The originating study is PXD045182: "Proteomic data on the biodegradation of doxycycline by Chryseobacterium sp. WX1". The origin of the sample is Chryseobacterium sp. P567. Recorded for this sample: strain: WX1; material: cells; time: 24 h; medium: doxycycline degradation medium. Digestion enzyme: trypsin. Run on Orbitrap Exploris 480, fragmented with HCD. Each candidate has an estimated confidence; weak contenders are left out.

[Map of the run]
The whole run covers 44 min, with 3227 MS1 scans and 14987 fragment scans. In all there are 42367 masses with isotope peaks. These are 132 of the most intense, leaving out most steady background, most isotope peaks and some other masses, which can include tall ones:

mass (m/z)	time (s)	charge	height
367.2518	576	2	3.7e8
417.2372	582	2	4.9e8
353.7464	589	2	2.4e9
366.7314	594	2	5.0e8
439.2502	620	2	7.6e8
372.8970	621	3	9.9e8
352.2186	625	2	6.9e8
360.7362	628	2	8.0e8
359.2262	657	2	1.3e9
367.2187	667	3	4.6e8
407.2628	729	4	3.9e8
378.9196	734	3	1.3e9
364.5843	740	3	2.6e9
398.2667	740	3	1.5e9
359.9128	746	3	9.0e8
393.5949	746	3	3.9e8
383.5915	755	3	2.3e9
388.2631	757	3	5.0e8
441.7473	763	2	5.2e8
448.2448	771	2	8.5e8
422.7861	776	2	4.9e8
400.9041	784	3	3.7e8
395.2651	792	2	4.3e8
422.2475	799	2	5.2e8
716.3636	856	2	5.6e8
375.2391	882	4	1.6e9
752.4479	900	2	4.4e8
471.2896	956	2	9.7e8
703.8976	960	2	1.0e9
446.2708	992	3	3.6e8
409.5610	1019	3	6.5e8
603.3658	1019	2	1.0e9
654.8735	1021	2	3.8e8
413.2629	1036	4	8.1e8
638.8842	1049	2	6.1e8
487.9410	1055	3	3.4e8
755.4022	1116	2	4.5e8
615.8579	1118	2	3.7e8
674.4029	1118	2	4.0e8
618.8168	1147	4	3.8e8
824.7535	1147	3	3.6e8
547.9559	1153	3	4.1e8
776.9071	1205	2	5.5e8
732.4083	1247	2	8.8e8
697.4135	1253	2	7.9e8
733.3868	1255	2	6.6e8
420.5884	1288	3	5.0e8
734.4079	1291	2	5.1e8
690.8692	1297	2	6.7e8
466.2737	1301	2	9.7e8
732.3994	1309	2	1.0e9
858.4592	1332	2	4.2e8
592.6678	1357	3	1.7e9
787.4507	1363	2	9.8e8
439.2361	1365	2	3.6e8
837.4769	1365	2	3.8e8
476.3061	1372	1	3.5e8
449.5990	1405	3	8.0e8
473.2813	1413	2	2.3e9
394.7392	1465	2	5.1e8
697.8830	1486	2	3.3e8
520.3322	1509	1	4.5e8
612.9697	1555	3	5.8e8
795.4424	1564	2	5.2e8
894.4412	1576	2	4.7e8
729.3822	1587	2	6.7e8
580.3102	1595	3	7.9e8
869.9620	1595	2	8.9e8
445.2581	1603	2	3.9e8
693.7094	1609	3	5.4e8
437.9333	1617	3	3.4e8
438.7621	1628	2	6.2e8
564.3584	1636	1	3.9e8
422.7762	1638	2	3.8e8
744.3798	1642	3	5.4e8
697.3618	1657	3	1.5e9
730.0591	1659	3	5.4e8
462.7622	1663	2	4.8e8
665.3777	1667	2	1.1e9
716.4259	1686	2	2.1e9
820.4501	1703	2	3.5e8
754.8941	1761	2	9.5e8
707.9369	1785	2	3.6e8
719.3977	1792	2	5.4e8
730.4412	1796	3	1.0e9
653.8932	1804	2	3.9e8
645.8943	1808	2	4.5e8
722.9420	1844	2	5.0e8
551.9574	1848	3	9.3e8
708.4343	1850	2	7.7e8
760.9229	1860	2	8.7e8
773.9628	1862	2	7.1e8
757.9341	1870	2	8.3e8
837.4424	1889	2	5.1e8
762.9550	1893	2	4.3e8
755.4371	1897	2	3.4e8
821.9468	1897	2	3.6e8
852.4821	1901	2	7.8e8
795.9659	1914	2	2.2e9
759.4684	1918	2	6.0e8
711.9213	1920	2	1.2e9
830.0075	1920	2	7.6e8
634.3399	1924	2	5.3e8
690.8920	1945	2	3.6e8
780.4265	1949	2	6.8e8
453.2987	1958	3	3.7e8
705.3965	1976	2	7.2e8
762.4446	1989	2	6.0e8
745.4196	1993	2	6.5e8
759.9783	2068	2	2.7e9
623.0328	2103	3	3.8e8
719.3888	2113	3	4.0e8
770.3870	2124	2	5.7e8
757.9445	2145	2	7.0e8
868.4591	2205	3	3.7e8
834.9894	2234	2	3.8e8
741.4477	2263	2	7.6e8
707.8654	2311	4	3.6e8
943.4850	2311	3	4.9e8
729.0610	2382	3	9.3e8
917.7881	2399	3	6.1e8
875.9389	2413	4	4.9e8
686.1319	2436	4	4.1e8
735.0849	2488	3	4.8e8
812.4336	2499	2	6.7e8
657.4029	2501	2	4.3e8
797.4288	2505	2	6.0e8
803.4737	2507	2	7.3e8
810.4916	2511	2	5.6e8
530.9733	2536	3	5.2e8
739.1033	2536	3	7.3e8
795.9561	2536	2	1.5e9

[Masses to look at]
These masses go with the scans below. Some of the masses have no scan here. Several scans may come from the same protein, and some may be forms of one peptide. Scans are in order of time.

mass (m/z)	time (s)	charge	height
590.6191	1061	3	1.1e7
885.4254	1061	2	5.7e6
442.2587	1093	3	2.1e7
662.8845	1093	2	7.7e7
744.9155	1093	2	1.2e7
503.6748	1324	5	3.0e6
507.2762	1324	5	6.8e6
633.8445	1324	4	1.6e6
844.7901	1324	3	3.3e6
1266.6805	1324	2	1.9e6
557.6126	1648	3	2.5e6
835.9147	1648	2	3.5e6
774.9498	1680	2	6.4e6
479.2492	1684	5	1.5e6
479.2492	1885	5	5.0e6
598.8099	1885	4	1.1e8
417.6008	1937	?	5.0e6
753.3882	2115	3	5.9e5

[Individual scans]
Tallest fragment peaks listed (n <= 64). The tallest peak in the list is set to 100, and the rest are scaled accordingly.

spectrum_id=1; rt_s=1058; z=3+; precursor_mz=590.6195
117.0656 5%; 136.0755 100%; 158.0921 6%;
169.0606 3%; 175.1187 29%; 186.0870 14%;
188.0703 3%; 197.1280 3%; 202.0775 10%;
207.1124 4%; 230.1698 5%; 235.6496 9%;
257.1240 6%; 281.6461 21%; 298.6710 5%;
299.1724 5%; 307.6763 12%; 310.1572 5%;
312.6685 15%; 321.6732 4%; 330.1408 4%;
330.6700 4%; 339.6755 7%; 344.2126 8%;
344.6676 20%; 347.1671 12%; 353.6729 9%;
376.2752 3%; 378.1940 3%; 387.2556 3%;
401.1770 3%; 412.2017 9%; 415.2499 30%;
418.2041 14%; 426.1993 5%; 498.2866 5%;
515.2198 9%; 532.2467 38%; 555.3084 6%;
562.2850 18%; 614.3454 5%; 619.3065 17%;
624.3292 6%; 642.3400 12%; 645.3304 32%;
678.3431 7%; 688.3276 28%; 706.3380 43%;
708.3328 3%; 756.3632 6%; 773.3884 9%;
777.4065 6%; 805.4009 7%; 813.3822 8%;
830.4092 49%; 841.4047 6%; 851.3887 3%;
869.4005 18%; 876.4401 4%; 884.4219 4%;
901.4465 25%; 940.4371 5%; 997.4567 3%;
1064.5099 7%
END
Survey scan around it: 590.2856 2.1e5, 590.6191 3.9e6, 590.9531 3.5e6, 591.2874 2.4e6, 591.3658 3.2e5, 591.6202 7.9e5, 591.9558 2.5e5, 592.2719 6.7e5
Candidate: (+229.16)-NAM(+15.99)GSYAGQLNAGDR - 99%
From: Cytochrome c (EU348_18240, A0A411DRL5, Chryseobacterium indologenes)
Explained peaks:
136.0755 Y immonium
158.0921 y(1)-NH3
175.1187 y(1)
186.0870 internal GQ
230.1698 whole tag
257.1240 internal AGQ
299.1724 internal GQL
330.1408 y(3)-NH3
344.2126 b(1)
347.1671 y(3)
378.1940 y(7)-H2O++
387.2556 a(2)
401.1770 y(4)-NH3
415.2499 b(2)
418.2041 y(4)
498.2866 b(3)-CH4SO
515.2198 y(5)-NH3
532.2467 y(5)
555.3084 b(4)-CH4SO
562.2850 b(3)
619.3065 b(4)
642.3400 b(5)-CH4SO
645.3304 y(6)
678.3431 a(5)
688.3276 b(5)-H2O
706.3380 b(5)
756.3632 y(7)-NH3
773.3884 y(7)
805.4009 b(6)-CH4SO
813.3822 y(8)-NH3
830.4092 y(8)
841.4047 a(6)
851.3887 b(6)-H2O
869.4005 b(6)
876.4401 b(7)-CH4SO
884.4219 y(9)-NH3
901.4465 y(9)
940.4371 b(7)
997.4567 b(8)
1064.5099 y(10)

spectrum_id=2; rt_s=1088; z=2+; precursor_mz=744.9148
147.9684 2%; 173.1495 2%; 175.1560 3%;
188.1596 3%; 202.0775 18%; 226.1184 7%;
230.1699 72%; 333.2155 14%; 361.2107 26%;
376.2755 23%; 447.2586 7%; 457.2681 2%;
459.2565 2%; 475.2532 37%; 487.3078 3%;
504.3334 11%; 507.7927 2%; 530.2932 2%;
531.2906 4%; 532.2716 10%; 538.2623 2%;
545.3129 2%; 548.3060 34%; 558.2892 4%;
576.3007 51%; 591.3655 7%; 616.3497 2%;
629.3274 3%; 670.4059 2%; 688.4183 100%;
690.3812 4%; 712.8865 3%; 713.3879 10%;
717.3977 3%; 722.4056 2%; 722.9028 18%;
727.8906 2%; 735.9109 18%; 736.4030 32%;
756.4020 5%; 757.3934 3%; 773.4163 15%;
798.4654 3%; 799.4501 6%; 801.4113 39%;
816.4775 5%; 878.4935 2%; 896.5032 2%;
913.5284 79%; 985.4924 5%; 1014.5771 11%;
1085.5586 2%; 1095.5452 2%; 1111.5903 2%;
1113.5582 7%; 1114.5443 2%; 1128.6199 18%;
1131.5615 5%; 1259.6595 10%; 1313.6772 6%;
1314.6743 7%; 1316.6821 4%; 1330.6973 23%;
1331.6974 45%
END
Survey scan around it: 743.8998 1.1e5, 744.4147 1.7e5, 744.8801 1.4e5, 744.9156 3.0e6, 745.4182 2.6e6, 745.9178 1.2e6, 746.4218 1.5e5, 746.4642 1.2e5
Candidate: (+229.16)-MNTPQPSQK(+229.16) - 99%
From: DoxX family protein (EU348_08125, A0A411DLD2, Chryseobacterium indologenes)
Explained peaks:
226.1184 internal PQ
230.1699 whole tag
333.2155 a(1)
361.2107 b(1)
376.2755 y(1)
447.2586 a(2)
457.2681 y(6)++
475.2532 b(2)
487.3078 y(2)-NH3
504.3334 y(2)
507.7927 y(7)++
538.2623 internal PQPSQ
548.3060 a(3)
558.2892 b(3)-H2O
576.3007 b(3)
591.3655 y(3)
670.4059 y(4)-H2O
688.4183 y(4)
735.9109 parent-H2O++
736.4030 parent-NH3++
773.4163 a(5)
798.4654 y(5)-H2O
799.4501 y(5)-NH3
801.4113 b(5)
816.4775 y(5)
896.5032 y(6)-NH3
913.5284 y(6)
985.4924 b(7)
1014.5771 y(7)
1085.5586 a(8)
1095.5452 b(8)-H2O
1111.5903 y(8)-NH3
1113.5582 b(8)
1128.6199 y(8)

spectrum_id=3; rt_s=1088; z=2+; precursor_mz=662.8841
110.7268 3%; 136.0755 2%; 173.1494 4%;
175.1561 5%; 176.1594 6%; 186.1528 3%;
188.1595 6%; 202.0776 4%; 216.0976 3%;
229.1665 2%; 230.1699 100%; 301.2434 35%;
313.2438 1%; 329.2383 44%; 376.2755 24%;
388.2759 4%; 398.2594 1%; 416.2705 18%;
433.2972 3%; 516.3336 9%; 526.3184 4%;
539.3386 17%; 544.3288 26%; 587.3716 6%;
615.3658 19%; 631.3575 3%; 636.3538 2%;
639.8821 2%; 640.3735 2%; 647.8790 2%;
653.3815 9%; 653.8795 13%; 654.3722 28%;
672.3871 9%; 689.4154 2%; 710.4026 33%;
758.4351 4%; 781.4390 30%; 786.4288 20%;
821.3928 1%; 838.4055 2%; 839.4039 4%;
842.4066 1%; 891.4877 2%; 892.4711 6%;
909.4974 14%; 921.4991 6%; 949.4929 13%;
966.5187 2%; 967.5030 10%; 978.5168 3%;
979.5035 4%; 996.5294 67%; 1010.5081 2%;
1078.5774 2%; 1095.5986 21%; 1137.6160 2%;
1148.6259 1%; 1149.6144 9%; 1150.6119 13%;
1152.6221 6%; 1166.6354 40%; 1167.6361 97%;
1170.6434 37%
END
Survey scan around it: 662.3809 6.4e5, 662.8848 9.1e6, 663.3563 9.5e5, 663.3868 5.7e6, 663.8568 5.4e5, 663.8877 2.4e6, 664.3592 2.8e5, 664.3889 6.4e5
Candidate: (+229.16)-VSQAGNYK(+229.16) - 99%
From: SusE outer membrane protein domain-containing protein (EU348_09375, A0A411DLY6, Chryseobacterium indologenes)
Explained peaks:
136.0755 Y immonium
216.0976 internal SQ
230.1699 whole tag
301.2434 a(1)
329.2383 b(1)
376.2755 y(1)
388.2759 a(2)
398.2594 b(2)-H2O
416.2705 b(2)
516.3336 a(3)
526.3184 b(3)-H2O
539.3386 y(2)
544.3288 b(3)
587.3716 a(4)
615.3658 b(4)
636.3538 y(3)-NH3
653.3815 y(3)
653.8795 parent-H2O++
654.3722 parent-NH3++
672.3871 b(5)
710.4026 y(4)
758.4351 a(6)
781.4390 y(5)
786.4288 b(6)
892.4711 y(6)-NH3
909.4974 y(6)
921.4991 a(7)
949.4929 b(7)
978.5168 y(7)-H2O
979.5035 y(7)-NH3
996.5294 y(7)

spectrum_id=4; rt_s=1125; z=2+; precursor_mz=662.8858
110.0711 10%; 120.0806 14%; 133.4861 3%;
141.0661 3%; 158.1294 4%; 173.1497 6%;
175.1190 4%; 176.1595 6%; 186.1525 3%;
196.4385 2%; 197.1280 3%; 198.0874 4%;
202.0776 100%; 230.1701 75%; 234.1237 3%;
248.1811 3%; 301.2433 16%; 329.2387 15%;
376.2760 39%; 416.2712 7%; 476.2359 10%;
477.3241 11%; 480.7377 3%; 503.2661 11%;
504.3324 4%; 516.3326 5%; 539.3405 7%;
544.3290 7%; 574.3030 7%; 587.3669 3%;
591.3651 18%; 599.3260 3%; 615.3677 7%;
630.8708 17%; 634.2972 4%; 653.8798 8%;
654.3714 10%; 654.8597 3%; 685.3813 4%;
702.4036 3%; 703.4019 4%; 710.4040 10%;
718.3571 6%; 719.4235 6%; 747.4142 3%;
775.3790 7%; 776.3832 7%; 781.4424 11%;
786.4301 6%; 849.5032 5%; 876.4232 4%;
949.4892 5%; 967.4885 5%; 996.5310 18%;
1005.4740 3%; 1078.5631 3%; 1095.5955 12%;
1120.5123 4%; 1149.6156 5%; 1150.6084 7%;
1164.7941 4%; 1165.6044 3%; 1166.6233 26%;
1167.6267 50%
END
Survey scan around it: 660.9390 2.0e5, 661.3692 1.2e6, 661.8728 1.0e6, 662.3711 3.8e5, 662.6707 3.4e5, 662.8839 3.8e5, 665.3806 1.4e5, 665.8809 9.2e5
The same precursor as scan 3. Shared peaks include scan 3's b(4), b(6), b(7), y(1), y(2), y(4), y(5) and y(7).
Candidate: (+229.16)-VSQAGNYK(+229.16) - 98%
From: SusE outer membrane protein domain-containing protein (EU348_09375, A0A411DLY6, Chryseobacterium indologenes)
Explained peaks:
230.1701 whole tag
301.2433 a(1)
329.2387 b(1)
376.2760 y(1)
416.2712 b(2)
516.3326 a(3)
539.3405 y(2)
544.3290 b(3)
615.3677 b(4)
653.8798 parent-H2O++
654.3714 parent-NH3++
710.4040 y(4)
781.4424 y(5)
786.4301 b(6)
949.4892 b(7)
996.5310 y(7)

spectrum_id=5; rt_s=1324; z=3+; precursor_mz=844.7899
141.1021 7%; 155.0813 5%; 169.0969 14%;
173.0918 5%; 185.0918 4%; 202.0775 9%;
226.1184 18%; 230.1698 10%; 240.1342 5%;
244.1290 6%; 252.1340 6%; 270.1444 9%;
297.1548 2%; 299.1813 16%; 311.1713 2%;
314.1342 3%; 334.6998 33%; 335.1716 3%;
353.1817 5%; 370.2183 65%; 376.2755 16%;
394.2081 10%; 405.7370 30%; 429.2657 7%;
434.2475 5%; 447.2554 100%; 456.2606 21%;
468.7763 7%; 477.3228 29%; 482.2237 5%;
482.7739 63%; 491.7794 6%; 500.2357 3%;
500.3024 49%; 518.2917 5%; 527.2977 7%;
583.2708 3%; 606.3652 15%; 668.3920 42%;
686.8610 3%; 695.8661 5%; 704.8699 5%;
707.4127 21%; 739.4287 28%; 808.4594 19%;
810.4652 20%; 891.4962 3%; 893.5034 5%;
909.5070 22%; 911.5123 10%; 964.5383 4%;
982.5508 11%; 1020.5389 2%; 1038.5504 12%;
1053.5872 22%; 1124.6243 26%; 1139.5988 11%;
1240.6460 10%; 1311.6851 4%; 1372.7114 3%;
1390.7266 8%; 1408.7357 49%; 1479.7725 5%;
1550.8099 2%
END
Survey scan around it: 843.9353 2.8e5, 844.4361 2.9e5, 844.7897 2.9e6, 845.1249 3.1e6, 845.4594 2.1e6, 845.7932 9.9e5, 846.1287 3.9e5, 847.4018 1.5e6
Candidate: (+229.16)-GAAAPAAATAAAPATTETTTETK(+229.16) - 99%
From: Cytochrome c (EU348_18240, A0A411DRL5, Chryseobacterium indologenes)
Explained peaks:
141.1021 internal AP-CO
155.0813 internal AT-H2O
169.0969 internal AP
173.0918 internal AT
226.1184 internal AAT-H2O
230.1698 whole tag
240.1342 internal AAP
244.1290 internal AAT
252.1340 internal PAT-H2O
270.1444 internal PAT
311.1713 internal AAAP
376.2755 y(1)
429.2657 b(3)
477.3228 y(2)
500.2357 internal PATTE
500.3024 b(4)
606.3652 y(3)
668.3920 b(6)
695.8661 y(11)-H2O++
704.8699 y(11)++
707.4127 y(4)
739.4287 b(7)
808.4594 y(5)
810.4652 b(8)
891.4962 y(6)-H2O
893.5034 b(9)-H2O
909.5070 y(6)
911.5123 b(9)
964.5383 b(10)-H2O
982.5508 b(10)
1020.5389 y(7)-H2O
1038.5504 y(7)
1053.5872 b(11)
1124.6243 b(12)
1139.5988 y(8)
1240.6460 y(9)
1311.6851 y(10)
1390.7266 y(11)-H2O
1408.7357 y(11)
1479.7725 y(12)
1550.8099 y(13)

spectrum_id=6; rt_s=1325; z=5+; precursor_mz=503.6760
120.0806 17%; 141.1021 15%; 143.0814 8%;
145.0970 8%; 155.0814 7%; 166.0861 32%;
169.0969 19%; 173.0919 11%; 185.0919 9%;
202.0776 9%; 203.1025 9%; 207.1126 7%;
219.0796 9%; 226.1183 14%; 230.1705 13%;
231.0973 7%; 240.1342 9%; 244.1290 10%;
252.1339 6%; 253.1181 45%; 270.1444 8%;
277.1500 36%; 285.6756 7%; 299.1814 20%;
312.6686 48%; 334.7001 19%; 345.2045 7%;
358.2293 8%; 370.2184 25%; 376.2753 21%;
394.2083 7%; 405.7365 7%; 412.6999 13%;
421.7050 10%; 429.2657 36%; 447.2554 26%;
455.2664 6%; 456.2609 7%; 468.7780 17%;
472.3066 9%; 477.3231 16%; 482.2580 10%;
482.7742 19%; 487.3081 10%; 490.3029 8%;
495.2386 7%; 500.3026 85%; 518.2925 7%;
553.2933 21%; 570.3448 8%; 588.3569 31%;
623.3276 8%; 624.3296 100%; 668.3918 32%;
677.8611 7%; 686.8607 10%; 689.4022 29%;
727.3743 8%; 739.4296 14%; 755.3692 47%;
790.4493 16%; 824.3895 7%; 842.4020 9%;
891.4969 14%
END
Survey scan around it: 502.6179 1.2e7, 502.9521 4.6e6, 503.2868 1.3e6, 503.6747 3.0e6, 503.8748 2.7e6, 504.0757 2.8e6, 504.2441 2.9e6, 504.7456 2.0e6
Relative to scan 5, the neutral mass is about 18.00 Da lighter. The peaks in common include scan 5's b(3), b(4), b(6), b(7), y(1) and y(2). Shifted by that mass: that scan's y(3) to 588.3569, y(4) to 689.4022, y(5) to 790.4493, y(6) to 891.4969.
Candidate: (+229.16)-GAAAPAAATAAAPATTETTTE(-18.01)TK(+229.16) - 80%; or (+229.16)-GAAAPAAATAAAPATTETTT(-18.01)ETK(+229.16) - 5%
From: Cytochrome c (EU348_18240, A0A411DRL5, Chryseobacterium indologenes)
Explained peaks (first sequence):
226.1183 internal AAT-H2O
230.1705 whole tag
240.1342 internal AAP
244.1290 internal AAT
252.1339 internal PAT-H2O
270.1444 internal PAT
285.6756 y(3)-H2O++
345.2045 y(4)++
358.2293 b(2)
376.2753 y(1)
429.2657 b(3)
472.3066 a(4)
477.3231 y(2)
500.3026 b(4)
570.3448 y(3)-H2O
588.3569 y(3)
668.3918 b(6)
686.8607 y(11)-H2O++
689.4022 y(4)
739.4296 b(7)
790.4493 y(5)
891.4969 y(6)

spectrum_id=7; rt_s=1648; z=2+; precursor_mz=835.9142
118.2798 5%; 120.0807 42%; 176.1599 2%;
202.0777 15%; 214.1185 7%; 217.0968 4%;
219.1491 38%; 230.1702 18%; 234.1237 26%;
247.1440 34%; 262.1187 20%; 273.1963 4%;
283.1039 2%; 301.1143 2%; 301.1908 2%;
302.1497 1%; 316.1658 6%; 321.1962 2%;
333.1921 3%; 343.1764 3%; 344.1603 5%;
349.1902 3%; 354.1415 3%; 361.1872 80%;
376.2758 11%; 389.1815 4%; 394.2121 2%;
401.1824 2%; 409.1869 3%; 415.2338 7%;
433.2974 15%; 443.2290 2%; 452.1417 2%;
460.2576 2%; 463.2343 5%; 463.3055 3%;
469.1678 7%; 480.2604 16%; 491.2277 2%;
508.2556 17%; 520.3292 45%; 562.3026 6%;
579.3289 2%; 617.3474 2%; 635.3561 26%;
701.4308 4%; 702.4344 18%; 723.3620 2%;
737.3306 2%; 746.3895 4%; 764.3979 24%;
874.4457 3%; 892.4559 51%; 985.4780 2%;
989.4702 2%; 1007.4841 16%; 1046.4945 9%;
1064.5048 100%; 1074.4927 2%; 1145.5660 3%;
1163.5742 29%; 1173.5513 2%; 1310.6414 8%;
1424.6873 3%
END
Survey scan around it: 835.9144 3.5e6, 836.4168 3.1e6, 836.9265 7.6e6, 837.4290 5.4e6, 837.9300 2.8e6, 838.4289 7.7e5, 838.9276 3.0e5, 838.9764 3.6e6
Candidate: FVNFVGDGAEDSGK(+229.16) - 99%
From: NADH-quinone oxidoreductase subunit L (EG352_18970, A0A1Z3W8U3, Chryseobacterium indologenes)
Explained peaks:
120.0807 F immonium
214.1185 internal VN
219.1491 a(2)
230.1702 whole tag
234.1237 internal NF-CO
247.1440 b(2)
262.1187 internal NF
301.1143 internal GDGA
333.1921 a(3)
343.1764 b(3)-H2O
344.1603 b(3)-NH3
361.1872 b(3)
376.2758 y(1)
433.2974 y(2)
460.2576 internal VNFV
480.2604 a(4)
491.2277 b(4)-NH3
508.2556 b(4)
520.3292 y(3)
617.3474 y(4)-H2O
635.3561 y(4)
746.3895 y(5)-H2O
764.3979 y(5)
874.4457 y(7)-H2O
892.4559 y(7)
989.4702 y(8)-H2O
1007.4841 y(8)
1046.4945 y(9)-H2O
1064.5048 y(9)
1145.5660 y(10)-H2O
1163.5742 y(10)
1310.6414 y(11)
1424.6873 y(12)

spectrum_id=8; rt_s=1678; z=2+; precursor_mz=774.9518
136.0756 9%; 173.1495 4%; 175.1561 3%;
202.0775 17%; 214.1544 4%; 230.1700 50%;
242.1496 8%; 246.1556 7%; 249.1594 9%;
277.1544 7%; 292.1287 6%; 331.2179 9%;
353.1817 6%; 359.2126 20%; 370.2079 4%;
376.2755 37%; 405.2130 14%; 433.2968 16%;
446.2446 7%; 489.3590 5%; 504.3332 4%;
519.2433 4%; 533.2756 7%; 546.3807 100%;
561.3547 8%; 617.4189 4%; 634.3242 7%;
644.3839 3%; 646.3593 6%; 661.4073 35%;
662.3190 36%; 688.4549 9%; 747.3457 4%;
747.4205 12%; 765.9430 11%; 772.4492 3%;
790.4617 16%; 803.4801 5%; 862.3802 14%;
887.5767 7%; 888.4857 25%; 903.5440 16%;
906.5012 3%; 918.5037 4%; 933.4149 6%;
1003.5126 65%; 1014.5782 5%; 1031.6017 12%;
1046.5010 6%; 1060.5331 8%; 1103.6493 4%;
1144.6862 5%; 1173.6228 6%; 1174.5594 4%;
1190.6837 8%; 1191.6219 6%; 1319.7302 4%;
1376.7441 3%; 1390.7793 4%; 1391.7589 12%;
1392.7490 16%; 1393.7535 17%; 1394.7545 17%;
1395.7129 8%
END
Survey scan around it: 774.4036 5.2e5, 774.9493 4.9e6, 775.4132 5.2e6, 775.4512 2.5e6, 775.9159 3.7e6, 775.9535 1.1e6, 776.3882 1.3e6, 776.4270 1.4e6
Candidate: LYQLQIQTQGK(+229.16) - 99%
From: Aminoglycoside phosphotransferase (EG352_16350, A0AAD0YYJ8, Chryseobacterium indologenes)
Explained peaks:
136.0756 Y immonium
230.1700 whole tag
249.1594 a(2)
277.1544 b(2)
370.2079 internal QLQ
376.2755 y(1)
405.2130 b(3)
433.2968 y(2)
561.3547 y(3)
646.3593 b(5)
765.9430 parent-H2O++
772.4492 y(5)-H2O
790.4617 y(5)
903.5440 y(6)
1014.5782 y(7)-NH3
1031.6017 y(7)
1144.6862 y(8)
1173.6228 b(10)

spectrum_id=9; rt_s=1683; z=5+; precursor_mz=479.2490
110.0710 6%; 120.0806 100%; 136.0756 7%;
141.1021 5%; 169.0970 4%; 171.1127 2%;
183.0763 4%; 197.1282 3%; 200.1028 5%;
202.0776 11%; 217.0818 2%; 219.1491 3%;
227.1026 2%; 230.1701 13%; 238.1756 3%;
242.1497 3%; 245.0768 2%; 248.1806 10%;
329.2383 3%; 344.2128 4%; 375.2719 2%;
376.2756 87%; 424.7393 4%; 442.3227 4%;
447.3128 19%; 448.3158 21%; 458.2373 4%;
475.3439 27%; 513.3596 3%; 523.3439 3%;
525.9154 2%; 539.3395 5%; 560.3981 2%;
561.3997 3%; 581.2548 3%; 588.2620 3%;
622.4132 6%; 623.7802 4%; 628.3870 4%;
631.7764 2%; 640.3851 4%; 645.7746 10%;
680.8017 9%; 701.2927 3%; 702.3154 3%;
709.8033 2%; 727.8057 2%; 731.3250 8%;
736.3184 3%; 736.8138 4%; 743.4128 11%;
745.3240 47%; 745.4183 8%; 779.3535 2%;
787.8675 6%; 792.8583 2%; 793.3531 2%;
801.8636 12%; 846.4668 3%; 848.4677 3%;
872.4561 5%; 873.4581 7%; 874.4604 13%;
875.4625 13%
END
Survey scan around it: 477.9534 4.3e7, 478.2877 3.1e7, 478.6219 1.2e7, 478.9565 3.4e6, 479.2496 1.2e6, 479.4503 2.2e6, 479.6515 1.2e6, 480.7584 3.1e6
Candidate: (+229.16)-AQDAYSDHENEIPAFVK(+229.16) - 90%
From: Cytochrome c (EU348_18240, A0A411DRL5, Chryseobacterium indologenes)
Explained peaks:
110.0710 H immonium
120.0806 F immonium
136.0756 Y immonium
141.1021 internal PA-CO
169.0970 internal PA
230.1701 whole tag
238.1756 y(2)++
376.2756 y(1)
475.3439 y(2)
622.4132 y(3)
623.7802 b(9)++
680.8017 b(10)++
736.3184 b(11)-H2O++
736.8138 b(11)-NH3++
745.3240 b(11)++
792.8583 b(12)-H2O++
793.3531 b(12)-NH3++
801.8636 b(12)++

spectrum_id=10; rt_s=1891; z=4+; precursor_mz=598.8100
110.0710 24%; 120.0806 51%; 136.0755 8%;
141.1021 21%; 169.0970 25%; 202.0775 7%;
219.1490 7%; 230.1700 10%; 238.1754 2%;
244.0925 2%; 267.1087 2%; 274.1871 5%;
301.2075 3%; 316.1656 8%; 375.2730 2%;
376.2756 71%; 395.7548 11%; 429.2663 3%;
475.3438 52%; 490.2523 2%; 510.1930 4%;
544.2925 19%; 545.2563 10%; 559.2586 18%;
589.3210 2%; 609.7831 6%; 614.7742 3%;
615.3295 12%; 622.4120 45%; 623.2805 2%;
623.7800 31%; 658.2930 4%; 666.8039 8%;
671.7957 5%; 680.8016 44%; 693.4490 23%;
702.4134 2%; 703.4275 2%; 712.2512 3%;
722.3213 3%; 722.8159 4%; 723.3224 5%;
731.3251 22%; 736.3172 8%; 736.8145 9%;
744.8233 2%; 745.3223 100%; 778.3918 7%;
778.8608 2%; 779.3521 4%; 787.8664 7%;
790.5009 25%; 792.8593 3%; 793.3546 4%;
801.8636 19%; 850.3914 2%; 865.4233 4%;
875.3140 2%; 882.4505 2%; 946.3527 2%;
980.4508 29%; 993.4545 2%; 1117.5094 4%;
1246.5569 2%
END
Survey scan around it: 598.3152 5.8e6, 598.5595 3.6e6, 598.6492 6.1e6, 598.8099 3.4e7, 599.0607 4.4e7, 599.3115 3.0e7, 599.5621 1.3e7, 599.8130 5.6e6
The same neutral mass as scan 9, at another charge, but 3 min later. Shared peaks include that scan's b(9)++, b(10)++, b(11)++, b(12)++, y(1), y(2), y(2)++ and y(3).
Candidate: (+229.16)-AQDAYSDHENEIPAFVK(+229.16) - 99%
From: Cytochrome c (EU348_18240, A0A411DRL5, Chryseobacterium indologenes)
Explained peaks:
110.0710 H immonium
120.0806 F immonium
136.0755 Y immonium
141.1021 internal PA-CO
169.0970 internal PA
230.1700 whole tag
238.1754 y(2)++
244.0925 internal QD
267.1087 internal HE
301.2075 b(1)
316.1656 internal PAF
376.2756 y(1)
395.7548 y(5)++
429.2663 b(2)
475.3438 y(2)
510.1930 internal HENE
544.2925 b(3)
559.2586 b(8)++
614.7742 b(9)-H2O++
615.3295 b(4)
622.4120 y(3)
623.7800 b(9)++
671.7957 b(10)-H2O++
680.8016 b(10)++
693.4490 y(4)
736.3172 b(11)-H2O++
736.8145 b(11)-NH3++
745.3223 b(11)++
778.3918 b(5)
790.5009 y(5)
792.8593 b(12)-H2O++
793.3546 b(12)-NH3++
801.8636 b(12)++
850.3914 b(13)++
865.4233 b(6)
980.4508 b(7)
1117.5094 b(8)
1246.5569 b(9)

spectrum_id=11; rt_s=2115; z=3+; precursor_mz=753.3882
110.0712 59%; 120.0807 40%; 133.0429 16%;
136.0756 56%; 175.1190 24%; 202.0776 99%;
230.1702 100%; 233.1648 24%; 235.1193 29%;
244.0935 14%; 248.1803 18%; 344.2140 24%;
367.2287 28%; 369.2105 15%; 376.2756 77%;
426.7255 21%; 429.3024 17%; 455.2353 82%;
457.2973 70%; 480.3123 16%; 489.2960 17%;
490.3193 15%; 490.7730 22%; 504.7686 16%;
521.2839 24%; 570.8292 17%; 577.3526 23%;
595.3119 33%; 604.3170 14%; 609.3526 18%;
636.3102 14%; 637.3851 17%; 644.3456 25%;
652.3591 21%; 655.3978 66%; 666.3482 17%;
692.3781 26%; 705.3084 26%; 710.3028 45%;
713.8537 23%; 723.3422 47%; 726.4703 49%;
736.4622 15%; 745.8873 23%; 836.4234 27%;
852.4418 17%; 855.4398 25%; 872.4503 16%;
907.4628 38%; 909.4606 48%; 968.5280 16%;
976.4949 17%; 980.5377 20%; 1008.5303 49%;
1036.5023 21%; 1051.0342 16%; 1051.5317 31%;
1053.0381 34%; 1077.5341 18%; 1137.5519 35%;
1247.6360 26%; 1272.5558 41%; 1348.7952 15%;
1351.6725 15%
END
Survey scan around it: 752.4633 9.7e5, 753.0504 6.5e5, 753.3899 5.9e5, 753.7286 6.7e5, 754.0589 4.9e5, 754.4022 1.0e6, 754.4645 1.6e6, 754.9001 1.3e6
Candidate: (+229.16)-HIEQDGVITEALSN(+0.98)AQFR - 95%
From: Translation initiation factor IF-1 (infA, A0A0N0IVB2, Chryseobacterium indologenes)
Explained peaks:
110.0712 H immonium
120.0807 F immonium
175.1190 y(1)
230.1702 whole tag
367.2287 b(1)
369.2105 b(4)++
426.7255 b(5)++
455.2353 b(6)++
480.3123 b(2)
504.7686 b(7)++
521.2839 y(4)
609.3526 b(3)
636.3102 y(5)
666.3482 y(12)-H2O++
723.3422 y(6)
836.4234 y(7)
852.4418 b(5)
907.4628 y(8)
909.4606 b(6)
980.5377 a(7)
1008.5303 b(7)
1036.5023 y(9)
1137.5519 y(10)

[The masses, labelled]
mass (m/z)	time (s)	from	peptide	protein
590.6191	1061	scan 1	(+229.16)-NAM(+15.99)GSYAGQLNAGDR	Cytochrome c (A0A411DRL5)
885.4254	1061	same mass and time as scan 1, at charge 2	(+229.16)-NAM(+15.99)GSYAGQLNAGDR	Cytochrome c (A0A411DRL5)
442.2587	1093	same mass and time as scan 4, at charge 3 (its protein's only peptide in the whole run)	(+229.16)-VSQAGNYK(+229.16)	SusE outer membrane protein domain-containing protein (A0A411DLY6) (rests on one peptide)
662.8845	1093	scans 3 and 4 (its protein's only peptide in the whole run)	(+229.16)-VSQAGNYK(+229.16)	SusE outer membrane protein domain-containing protein (A0A411DLY6) (rests on one peptide)
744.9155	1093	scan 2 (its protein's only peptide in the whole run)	(+229.16)-MNTPQPSQK(+229.16)	DoxX family protein (A0A411DLD2) (rests on one peptide)
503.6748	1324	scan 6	(+229.16)-GAAAPAAATAAAPATTETTTE(-18.01)TK(+229.16) (site uncertain)	Cytochrome c (A0A411DRL5)
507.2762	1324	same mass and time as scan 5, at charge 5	(+229.16)-GAAAPAAATAAAPATTETTTETK(+229.16)	Cytochrome c (A0A411DRL5)
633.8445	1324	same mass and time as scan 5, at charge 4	(+229.16)-GAAAPAAATAAAPATTETTTETK(+229.16)	Cytochrome c (A0A411DRL5)
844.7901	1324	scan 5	(+229.16)-GAAAPAAATAAAPATTETTTETK(+229.16)	Cytochrome c (A0A411DRL5)
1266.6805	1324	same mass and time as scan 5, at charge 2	(+229.16)-GAAAPAAATAAAPATTETTTETK(+229.16)	Cytochrome c (A0A411DRL5)
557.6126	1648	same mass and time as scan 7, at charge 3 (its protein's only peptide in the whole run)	FVNFVGDGAEDSGK(+229.16)	NADH-quinone oxidoreductase subunit L (A0A1Z3W8U3) (rests on one peptide)
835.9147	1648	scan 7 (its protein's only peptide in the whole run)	FVNFVGDGAEDSGK(+229.16)	NADH-quinone oxidoreductase subunit L (A0A1Z3W8U3) (rests on one peptide)
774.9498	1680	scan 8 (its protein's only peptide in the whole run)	LYQLQIQTQGK(+229.16)	Aminoglycoside phosphotransferase (A0AAD0YYJ8) (rests on one peptide)
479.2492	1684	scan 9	(+229.16)-AQDAYSDHENEIPAFVK(+229.16)	Cytochrome c (A0A411DRL5)
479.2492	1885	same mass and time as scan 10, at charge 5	(+229.16)-AQDAYSDHENEIPAFVK(+229.16)	Cytochrome c (A0A411DRL5)
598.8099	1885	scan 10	(+229.16)-AQDAYSDHENEIPAFVK(+229.16)	Cytochrome c (A0A411DRL5)
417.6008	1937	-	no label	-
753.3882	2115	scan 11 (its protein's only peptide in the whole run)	(+229.16)-HIEQDGVITEALSN(+0.98)AQFR	infA (rests on one peptide)

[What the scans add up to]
- Scans 1, 5, 6, 9 and 10: 3 peptides of Cytochrome c (EU348_18240, A0A411DRL5, Chryseobacterium indologenes). These scans cover residues 48-64, 178-192 and 206-228 of its 229 residues.